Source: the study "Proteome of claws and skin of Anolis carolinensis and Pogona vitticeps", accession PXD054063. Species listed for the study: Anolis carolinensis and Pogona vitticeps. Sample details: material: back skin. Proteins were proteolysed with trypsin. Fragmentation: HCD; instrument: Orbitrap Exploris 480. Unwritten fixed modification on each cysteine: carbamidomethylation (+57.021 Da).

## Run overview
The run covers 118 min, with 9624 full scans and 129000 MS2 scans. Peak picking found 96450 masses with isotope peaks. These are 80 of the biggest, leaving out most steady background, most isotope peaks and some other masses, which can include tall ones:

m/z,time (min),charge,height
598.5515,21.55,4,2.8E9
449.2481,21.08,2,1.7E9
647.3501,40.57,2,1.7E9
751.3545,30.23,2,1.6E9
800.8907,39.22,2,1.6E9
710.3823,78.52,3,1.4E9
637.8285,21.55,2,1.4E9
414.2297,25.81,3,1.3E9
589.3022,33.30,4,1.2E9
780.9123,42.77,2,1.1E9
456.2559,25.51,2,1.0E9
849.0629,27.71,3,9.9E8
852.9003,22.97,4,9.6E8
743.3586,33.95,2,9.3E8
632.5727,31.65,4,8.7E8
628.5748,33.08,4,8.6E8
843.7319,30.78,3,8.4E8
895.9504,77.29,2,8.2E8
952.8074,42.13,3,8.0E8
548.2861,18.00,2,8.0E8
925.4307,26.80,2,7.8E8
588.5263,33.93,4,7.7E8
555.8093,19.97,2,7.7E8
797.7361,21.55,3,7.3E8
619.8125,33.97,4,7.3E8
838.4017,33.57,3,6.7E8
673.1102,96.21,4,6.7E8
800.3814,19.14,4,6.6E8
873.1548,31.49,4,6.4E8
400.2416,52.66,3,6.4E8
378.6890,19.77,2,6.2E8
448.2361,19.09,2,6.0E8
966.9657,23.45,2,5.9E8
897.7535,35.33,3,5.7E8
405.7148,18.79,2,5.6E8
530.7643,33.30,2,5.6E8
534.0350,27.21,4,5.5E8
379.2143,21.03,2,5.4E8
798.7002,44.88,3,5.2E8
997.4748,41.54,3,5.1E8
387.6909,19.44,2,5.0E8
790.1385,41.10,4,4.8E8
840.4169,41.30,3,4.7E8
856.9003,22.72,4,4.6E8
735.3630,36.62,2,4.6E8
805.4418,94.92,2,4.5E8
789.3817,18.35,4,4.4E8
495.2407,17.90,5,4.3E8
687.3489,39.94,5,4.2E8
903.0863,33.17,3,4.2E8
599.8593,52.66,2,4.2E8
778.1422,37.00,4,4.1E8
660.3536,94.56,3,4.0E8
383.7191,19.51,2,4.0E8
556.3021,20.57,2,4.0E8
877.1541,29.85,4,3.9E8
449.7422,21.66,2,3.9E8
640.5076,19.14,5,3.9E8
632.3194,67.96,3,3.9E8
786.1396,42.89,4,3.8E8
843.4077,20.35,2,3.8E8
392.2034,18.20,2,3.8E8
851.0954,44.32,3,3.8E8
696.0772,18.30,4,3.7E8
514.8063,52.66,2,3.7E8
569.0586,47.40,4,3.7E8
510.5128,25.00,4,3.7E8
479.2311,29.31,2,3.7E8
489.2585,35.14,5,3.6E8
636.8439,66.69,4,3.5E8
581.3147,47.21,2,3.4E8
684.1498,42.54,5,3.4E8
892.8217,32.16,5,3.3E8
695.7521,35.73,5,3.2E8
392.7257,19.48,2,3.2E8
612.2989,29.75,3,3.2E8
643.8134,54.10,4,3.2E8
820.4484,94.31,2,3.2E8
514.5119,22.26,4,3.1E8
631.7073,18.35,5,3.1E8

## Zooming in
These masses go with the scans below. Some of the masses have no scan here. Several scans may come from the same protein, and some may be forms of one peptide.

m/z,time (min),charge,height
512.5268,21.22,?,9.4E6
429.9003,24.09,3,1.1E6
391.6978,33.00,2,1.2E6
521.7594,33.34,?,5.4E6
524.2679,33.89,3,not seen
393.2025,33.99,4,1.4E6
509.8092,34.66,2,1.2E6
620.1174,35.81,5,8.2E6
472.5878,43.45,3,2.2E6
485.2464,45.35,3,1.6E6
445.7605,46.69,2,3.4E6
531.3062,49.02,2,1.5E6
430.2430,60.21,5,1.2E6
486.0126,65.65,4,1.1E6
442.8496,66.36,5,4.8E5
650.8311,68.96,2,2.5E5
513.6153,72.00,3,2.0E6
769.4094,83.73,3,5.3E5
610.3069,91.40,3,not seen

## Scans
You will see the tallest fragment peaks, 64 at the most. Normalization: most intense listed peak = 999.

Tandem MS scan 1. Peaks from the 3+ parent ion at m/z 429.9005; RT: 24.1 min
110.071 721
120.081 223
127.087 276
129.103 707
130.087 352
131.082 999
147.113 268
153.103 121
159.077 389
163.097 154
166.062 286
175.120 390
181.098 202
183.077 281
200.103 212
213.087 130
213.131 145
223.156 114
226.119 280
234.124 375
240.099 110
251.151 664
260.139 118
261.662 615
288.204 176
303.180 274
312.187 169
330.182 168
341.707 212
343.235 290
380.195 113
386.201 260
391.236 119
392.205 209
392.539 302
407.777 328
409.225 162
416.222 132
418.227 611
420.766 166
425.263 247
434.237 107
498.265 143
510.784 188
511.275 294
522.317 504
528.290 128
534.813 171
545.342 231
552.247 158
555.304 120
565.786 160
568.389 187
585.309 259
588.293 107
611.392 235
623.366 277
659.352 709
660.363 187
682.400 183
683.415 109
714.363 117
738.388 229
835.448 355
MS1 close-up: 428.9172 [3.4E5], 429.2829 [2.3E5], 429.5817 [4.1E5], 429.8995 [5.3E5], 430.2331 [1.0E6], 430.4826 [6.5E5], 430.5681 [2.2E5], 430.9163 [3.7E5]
Labelled peaks: Imm-H = 110.071, y1 = 175.120, y3++ = 213.131, a2 = 223.156, b2 = 251.151, y4++ = 261.662, y2 = 288.204, y5-H2O++ = 303.180, y5++ = 312.187, y10+++ = 392.205, y10+++ M+1 = 392.539, y7-H2O++ = 409.225, y7++ = 418.227, y3 = 425.263, y4 = 522.317, y5 = 623.366, y6 = 738.388, y7 = 835.448
Match: IHTTPDTPHIR
P(correct): 99%
Close rivals: -

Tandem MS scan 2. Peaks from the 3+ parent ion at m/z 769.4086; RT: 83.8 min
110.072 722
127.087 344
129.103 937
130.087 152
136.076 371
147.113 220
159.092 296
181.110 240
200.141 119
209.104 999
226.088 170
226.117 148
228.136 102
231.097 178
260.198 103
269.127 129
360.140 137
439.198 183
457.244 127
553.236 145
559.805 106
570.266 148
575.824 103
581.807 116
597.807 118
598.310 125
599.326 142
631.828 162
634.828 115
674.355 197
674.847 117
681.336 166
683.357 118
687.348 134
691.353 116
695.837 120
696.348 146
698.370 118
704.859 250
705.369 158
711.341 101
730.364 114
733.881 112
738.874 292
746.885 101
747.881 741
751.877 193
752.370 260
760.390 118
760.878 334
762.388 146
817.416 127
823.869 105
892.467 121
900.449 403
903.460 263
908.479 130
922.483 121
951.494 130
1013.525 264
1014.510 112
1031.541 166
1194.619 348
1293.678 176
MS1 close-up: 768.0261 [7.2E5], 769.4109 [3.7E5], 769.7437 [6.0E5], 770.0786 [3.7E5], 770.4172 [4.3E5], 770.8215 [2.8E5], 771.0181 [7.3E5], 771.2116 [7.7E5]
Labelled peaks: y1-H2O = 129.103, y1-NH3 = 130.087, Imm-Y = 136.076, y1 = 147.113, Imm-W = 159.092, y2 = 260.198, b4 = 457.244, y9++ = 597.807, y9++ M+1 = 598.310, b6 = 698.370, b14++ = 817.416, b8 = 900.449, y7 = 903.460, b9 = 1013.525, y8-NH3 = 1014.510, y8 = 1031.541, y9 = 1194.619, y10 = 1293.678
Match: KVNDQLSDIVYKDDLNWLK
P(correct): 99%
Close rivals: -

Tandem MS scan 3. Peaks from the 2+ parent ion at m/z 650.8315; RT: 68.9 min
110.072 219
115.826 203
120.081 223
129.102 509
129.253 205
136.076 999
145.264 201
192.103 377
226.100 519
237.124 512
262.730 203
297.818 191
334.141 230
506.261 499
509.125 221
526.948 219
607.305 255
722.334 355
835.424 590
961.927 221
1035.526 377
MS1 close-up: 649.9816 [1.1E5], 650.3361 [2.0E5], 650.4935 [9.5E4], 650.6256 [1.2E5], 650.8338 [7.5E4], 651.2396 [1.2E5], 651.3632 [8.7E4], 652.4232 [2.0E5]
Labelled peaks: Imm-F = 120.081, y1-H2O = 129.102, Imm-Y = 136.076, a2 = 237.124, b3-H2O = 334.141, y4 = 506.261, y5 = 607.305, y6 = 722.334, y7 = 835.424, y9 = 1035.526
Match: YTSILDTPDFK selected as M+1
P(correct): 99%
Close rivals: -

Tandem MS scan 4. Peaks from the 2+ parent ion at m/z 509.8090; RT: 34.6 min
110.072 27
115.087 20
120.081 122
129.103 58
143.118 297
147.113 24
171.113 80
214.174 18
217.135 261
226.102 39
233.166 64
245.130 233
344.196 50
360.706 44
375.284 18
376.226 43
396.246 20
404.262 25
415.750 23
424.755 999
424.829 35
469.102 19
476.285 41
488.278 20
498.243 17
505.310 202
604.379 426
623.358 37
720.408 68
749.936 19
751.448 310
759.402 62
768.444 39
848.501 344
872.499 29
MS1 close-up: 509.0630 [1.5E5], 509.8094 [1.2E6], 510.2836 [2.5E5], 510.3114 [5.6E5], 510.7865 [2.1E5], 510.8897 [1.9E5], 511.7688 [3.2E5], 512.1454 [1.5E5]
Labelled peaks: Imm-F = 120.081, y1-H2O = 129.103, a2 = 143.118, y1 = 147.113, b2 = 171.113, internal PF-CO = 217.135, internal PF = 245.130, internal VPF = 344.196, y6++ = 376.226, y3 = 404.262, y7-H2O++ = 415.750, y7++ = 424.755, y4 = 505.310, y5 = 604.379, y6 = 751.448, y7 = 848.501, b8 = 872.499
Match: AVPFVTTRK
P(correct): 99%
Close rivals: -

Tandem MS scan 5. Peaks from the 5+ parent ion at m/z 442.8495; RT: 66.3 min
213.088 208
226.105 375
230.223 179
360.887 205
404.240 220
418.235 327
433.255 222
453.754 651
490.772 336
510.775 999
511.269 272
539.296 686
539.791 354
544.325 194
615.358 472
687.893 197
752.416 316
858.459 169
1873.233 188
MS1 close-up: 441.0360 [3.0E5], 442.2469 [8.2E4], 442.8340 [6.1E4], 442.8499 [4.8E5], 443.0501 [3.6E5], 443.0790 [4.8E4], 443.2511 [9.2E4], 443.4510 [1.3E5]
Labelled peaks: internal PD = 213.088, b6++ = 418.235, y8++ = 433.255, b7++ = 453.754, y9++ = 490.772, b8++ = 510.775, y10++ = 539.296, y5 = 544.325, y6 = 615.358, y7 = 752.416
Match: IRLHEWANIPDLHANALAR
P(correct): 99%
Close rivals: -

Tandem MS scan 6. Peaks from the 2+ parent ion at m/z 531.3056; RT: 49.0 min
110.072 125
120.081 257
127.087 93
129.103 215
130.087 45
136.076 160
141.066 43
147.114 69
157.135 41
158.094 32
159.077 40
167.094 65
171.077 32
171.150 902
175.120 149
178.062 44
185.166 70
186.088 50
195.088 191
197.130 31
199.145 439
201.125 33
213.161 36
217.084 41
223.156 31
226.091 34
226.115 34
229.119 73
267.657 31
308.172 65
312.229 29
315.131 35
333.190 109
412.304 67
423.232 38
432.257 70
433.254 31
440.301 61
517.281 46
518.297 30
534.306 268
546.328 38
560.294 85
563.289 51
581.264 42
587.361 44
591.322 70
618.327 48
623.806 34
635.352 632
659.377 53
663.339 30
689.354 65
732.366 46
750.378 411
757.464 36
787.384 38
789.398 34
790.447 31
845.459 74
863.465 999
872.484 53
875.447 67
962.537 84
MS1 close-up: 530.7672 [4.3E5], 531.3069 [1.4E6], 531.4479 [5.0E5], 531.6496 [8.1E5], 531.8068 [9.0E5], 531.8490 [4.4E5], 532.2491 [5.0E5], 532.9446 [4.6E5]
Labelled peaks: Imm-Y = 136.076, y1-NH3 = 158.094, a2 = 171.150, y1 = 175.120, internal VL-CO = 185.166, internal PV = 197.130, b2 = 199.145, internal LD-CO = 201.125, internal VL = 213.161, internal DT = 217.084, internal LD = 229.119, y4++ = 267.657, b3 = 312.229, y7-H2O++ = 423.232, y4-NH3 = 517.281, y4 = 534.306, y5-NH3 = 618.327, y5 = 635.352, y6-H2O = 732.366, y6 = 750.378, y7-H2O = 845.459, y7 = 863.465, y8 = 962.537
Match: VVLDTPVYR
P(correct): 99%
Close rivals: -

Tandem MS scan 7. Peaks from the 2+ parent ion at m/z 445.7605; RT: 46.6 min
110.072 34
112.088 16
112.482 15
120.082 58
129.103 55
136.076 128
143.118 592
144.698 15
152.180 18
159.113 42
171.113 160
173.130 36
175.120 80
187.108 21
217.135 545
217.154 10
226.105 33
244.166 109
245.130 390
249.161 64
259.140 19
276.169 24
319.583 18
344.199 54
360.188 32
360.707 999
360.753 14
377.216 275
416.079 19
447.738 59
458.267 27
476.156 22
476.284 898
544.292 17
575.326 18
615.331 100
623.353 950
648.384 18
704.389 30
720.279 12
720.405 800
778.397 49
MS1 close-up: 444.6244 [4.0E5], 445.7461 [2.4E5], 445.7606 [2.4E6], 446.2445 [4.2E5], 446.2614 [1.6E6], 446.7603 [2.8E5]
Compared with scan 4, this peptide measures about 128.10 Da lighter. Recurring here: that scan's b2. Shifted by that mass: that scan's y3 to 276.169 (y2 here), y4 to 377.216 (y3 here), y5 to 476.284 (y4 here), y6 to 623.353 (y5 here), y7 to 720.405 (y6 here).
Labelled peaks: Imm-R-NH3 = 112.088, Imm-F = 120.082, a2 = 143.118, b2 = 171.113, y1 = 175.120, internal PF-CO = 217.135, internal PF = 245.130, y2-NH3 = 259.140, y2 = 276.169, internal VPF = 344.199, y3-NH3 = 360.188, y6++ = 360.707, y3 = 377.216, y4 = 476.284, y5 = 623.353, y6 = 720.405
Match: AVPFVTTR
P(correct): 99%
Close rivals: -

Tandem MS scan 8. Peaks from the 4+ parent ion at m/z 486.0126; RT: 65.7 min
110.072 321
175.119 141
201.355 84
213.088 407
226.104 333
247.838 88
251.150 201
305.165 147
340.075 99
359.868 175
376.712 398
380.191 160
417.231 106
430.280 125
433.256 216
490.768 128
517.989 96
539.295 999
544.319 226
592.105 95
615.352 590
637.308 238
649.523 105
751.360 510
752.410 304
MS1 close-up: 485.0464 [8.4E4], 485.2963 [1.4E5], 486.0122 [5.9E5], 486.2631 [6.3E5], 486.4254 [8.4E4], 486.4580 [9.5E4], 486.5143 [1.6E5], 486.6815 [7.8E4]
Relative to scan 5, this peptide measures about 269.19 Da lighter. Recurring here: that scan's y5, y6, y7, y8++, y9++ and y10++.
Labelled peaks: Imm-H = 110.072, y1 = 175.119, internal PD = 213.088, b2 = 251.150, y10+++ = 359.868, y7++ = 376.712, b3 = 380.191, y4 = 430.280, y8++ = 433.256, y9++ = 490.768, y10++ = 539.295, y5 = 544.319, y6 = 615.352, b5 = 637.308, b6 = 751.360, y7 = 752.410
Match: LHEWANIPDLHANALAR
P(correct): 99%
Close rivals: -

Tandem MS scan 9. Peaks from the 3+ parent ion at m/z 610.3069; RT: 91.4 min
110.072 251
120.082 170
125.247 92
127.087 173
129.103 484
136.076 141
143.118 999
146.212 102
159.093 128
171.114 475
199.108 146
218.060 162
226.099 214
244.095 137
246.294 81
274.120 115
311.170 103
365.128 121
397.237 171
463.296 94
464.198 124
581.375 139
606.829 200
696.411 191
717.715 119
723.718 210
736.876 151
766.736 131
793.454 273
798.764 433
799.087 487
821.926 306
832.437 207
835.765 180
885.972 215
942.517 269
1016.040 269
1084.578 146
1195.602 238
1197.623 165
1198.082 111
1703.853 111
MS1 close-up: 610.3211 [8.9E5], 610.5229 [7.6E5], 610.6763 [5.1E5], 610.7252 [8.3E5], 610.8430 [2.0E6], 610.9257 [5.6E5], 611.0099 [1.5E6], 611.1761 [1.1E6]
Labelled peaks: Imm-H = 110.072, Imm-F = 120.082, y1-H2O = 129.103, a2 = 143.118, Imm-W = 159.093, b2 = 171.114, internal GCF = 365.128, y7++ = 397.237, internal GCFV = 464.198, y5 = 581.375, y6 = 696.411, y7 = 793.454, y10 = 1195.602
Match: GIGCFVWDTPDILHAK
P(correct): 75%
Close rivals: -

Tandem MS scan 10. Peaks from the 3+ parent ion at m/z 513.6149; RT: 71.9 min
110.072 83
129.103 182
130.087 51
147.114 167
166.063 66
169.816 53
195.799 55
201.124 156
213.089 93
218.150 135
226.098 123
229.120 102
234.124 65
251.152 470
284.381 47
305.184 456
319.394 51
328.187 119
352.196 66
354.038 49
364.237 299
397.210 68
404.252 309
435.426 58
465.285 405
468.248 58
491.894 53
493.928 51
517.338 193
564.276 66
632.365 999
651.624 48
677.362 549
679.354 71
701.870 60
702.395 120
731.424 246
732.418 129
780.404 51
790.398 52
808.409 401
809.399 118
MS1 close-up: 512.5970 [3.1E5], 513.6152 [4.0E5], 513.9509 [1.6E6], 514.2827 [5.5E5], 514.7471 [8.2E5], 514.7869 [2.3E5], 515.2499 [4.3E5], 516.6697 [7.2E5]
Labelled peaks: Imm-H = 110.072, y1-H2O = 129.103, y1-NH3 = 130.087, y1 = 147.114, y2-NH3 = 201.124, internal PD = 213.089, y2 = 218.150, internal DI = 229.120, b2 = 251.152, y3 = 305.184, internal VDI = 328.187, b3 = 364.237, y4 = 404.252, b4 = 465.285, y5 = 517.338, y6 = 632.365, b6 = 677.362, b7-H2O = 790.398, b7 = 808.409
Match: IHITPDMVDIVSAK
P(correct): 99%
Close rivals: -

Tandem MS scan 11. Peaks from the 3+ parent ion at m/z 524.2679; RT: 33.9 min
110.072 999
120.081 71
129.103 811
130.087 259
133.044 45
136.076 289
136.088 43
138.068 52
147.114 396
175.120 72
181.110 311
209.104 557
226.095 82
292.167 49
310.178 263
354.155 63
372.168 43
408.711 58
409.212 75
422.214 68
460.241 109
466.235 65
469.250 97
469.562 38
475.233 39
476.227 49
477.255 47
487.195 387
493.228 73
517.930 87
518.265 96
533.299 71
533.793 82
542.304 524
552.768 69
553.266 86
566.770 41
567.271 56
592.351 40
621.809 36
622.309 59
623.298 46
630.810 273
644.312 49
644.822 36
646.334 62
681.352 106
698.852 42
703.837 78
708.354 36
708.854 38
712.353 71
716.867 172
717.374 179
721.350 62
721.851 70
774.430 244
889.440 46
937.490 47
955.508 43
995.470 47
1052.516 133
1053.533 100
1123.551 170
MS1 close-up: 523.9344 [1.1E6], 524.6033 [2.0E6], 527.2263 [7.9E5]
Labelled peaks: Imm-H = 110.072, Imm-F = 120.081, y1-H2O = 129.103, y1-NH3 = 130.087, Imm-Y = 136.076, y1 = 147.114, a2 = 181.110, b2 = 209.104, y2-H2O = 292.167, y2 = 310.178, b3-H2O = 354.155, b3 = 372.168, b4 = 487.195, b8++ = 493.228, precursor-H2O+++ = 517.930, precursor-H2O+++ M+1 = 518.265, y8-H2O++ = 533.299, y8-NH3++ = 533.793, y8++ = 542.304, b9++ = 566.770, b9++ M+1 = 567.271, b10-H2O++ = 621.809, b10-H2O++ M+1 = 622.309, b10++ = 630.810, y10++ = 681.352, b11-NH3++ = 703.837, y11-NH3++ = 708.354, y11-NH3++ M+1 = 708.854, y11++ = 716.867, y11++ M+1 = 717.374
Match: HAYDLRDNFKYK selected as M+1
P(correct): 99%
Close rivals: -

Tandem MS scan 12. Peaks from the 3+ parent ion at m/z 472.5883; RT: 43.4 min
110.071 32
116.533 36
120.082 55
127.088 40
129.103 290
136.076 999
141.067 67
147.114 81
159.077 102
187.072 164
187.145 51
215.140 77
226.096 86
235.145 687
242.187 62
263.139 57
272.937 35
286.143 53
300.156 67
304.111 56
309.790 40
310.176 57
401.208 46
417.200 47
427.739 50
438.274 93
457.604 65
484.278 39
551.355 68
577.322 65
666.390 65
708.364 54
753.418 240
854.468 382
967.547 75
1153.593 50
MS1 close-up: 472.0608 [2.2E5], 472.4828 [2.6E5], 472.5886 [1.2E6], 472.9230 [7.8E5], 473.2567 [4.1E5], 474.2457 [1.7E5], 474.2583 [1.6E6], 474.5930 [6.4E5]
Labelled peaks: y1-H2O = 129.103, Imm-Y = 136.076, y1 = 147.114, internal GE-CO = 159.077, internal GE = 187.072, internal IT-CO = 187.145, internal IT = 215.140, a2 = 235.145, internal IK = 242.187, b2 = 263.139, internal VGE = 286.143, internal GEI = 300.156, y2 = 310.176, internal GEIT = 401.208, internal ITSD = 417.200, y7++ = 427.739, y3 = 438.274, y8++ = 484.278, y4 = 551.355, y5 = 666.390, y6 = 753.418, y7 = 854.468, y8 = 967.547, y10 = 1153.593
Match: YVGEITSDIKYK
P(correct): 99%
Close rivals: -

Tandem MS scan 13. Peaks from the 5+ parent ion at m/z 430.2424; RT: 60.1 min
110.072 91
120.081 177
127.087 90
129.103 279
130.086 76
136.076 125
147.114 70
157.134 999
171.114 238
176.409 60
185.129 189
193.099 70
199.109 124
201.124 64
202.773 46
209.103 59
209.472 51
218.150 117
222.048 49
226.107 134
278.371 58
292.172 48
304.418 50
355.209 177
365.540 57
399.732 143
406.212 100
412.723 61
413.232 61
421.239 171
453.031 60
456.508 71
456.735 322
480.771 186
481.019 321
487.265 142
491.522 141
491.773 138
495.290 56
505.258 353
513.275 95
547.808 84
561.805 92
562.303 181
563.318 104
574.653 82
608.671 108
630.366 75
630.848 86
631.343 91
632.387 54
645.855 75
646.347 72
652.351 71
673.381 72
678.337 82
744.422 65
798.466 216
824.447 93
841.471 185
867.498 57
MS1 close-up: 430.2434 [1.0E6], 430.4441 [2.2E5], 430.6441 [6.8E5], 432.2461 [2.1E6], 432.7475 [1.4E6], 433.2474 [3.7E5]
Labelled peaks: Imm-H = 110.072, Imm-F = 120.081, y1-H2O = 129.103, y1-NH3 = 130.086, Imm-Y = 136.076, y1 = 147.114, a2 = 157.134, b2 = 185.129, y2-NH3 = 201.124, y2 = 218.150, y3 = 355.209, y7-NH3++ = 412.723, y7++ = 421.239, internal PAFK(carb) = 487.265, y11++ = 652.351, y5 = 673.381, y6 = 744.422, y7-NH3 = 824.447, y7 = 841.471
Match: ALPTGYKLPHDIPAFK(carb)HAK
P(correct): 40%
Close rivals: -

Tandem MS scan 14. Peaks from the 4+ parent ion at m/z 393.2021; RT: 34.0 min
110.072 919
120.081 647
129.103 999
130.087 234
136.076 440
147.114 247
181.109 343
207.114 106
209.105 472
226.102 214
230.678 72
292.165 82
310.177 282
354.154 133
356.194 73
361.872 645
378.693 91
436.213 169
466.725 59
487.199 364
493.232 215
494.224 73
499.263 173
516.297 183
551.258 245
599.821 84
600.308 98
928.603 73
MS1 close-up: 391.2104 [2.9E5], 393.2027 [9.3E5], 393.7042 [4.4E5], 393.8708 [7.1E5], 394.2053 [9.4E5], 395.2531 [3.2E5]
Labelled peaks: Imm-H = 110.072, Imm-F = 120.081, y1-H2O = 129.103, y1-NH3 = 130.087, Imm-Y = 136.076, y1 = 147.114, a2 = 181.109, b2 = 209.105, y2-H2O = 292.165, y2 = 310.177, b3-H2O = 354.154, y8+++ = 361.872, b6++ = 378.693, b7++ = 436.213, b4 = 487.199, b8++ = 493.232, internal LRDN = 499.263, y9++ = 599.821
Match: HAYDLRDNFKYK
P(correct): 99%
Close rivals: -

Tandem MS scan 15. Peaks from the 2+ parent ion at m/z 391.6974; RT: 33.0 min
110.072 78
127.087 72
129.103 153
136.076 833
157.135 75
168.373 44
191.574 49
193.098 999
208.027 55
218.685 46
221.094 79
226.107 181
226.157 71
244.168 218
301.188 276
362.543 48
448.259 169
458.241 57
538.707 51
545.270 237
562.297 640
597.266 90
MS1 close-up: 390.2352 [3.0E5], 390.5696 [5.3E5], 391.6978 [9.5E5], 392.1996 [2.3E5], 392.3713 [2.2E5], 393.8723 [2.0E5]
Labelled peaks: y1-H2O = 129.103, Imm-Y = 136.076, a2 = 193.098, b2 = 221.094, y2-H2O = 226.157, y2 = 244.168, y3 = 301.188, y4 = 448.259, y5-NH3 = 545.270, y5 = 562.297
Match: GYNFGPK
P(correct): 98%
Close rivals: -

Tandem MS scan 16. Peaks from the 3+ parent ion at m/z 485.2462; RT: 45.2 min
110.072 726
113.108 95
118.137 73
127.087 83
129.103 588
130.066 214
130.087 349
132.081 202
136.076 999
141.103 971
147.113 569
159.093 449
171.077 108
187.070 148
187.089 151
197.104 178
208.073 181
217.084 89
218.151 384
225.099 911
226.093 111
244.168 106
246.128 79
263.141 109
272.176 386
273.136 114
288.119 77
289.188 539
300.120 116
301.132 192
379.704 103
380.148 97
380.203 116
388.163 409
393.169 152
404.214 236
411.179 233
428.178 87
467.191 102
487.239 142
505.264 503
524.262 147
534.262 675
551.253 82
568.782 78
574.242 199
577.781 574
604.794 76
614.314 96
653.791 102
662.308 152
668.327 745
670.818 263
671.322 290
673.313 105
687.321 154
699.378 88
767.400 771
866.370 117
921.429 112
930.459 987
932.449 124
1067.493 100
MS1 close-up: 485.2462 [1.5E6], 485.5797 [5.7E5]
Labelled peaks: Imm-H = 110.072, y1-H2O = 129.103, y1-NH3 = 130.087, Imm-Y = 136.076, y1 = 147.113, Imm-W = 159.093, internal SH-CO = 197.104, internal TD = 217.084, y2 = 218.151, internal SH = 225.099, internal YV = 263.141, a2 = 272.176, internal HY-CO = 273.136, internal TDA = 288.119, y3 = 289.188, internal HY = 301.132, internal YTD = 380.148, internal SHY = 388.163, internal WSH-H2O = 393.169, y4 = 404.214, internal WSH = 411.179, y5 = 505.264, b4 = 524.262, y9++ = 534.262, internal WSHY = 574.242, y10++ = 577.781, y11-NH3++ = 662.308, y6 = 668.327, y11++ = 670.818, y11++ M+1 = 671.322, b5 = 687.321, y7 = 767.400, y8 = 930.459
Match: LWSHYVYTDAAK
P(correct): 99%
Close rivals: -

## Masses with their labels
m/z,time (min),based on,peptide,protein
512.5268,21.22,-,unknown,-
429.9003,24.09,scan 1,IHTTPDTPHIR,NEB
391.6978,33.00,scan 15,GYNFGPK,NEB
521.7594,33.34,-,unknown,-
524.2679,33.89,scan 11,HAYDLRDNFKYK selected as M+1,NEB
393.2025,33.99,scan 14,HAYDLRDNFKYK,NEB
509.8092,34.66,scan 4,AVPFVTTRK,NEB
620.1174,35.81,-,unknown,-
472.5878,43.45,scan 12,YVGEITSDIKYK,NEB
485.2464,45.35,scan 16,LWSHYVYTDAAK,NEB
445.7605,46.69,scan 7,AVPFVTTR,NEB
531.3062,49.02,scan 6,VVLDTPVYR,NEB
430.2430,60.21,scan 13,ALPTGYKLPHDIPAFK(carb)HAK (only a guess),"NEB, if the peptide is right"
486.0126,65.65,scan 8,LHEWANIPDLHANALAR,NEB
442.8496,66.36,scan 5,IRLHEWANIPDLHANALAR,NEB
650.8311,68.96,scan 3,YTSILDTPDFK selected as M+1,NEB
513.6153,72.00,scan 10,IHITPDMVDIVSAK,NEB
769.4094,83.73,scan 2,KVNDQLSDIVYKDDLNWLK,NEB
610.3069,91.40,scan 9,GIGCFVWDTPDILHAK (uncertain),"NEB, if the peptide is right"

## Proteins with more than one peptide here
- Scans 1, 2, 3, 4, 5, 6, 7, 8, 10, 11, 12, 14, 15 and 16: 13 peptides of Nebulin isoform X1 (NEB, A0ABM5F1Q5). These scans cover residues 5271-5284, 5297-5334, 5351-5362, 5479-5494, 5515-5525, 5564-5575, 5603-5614, 5622-5630 and 5655-5665 of its 7282 residues. Scans 9 and 13 may belong here too.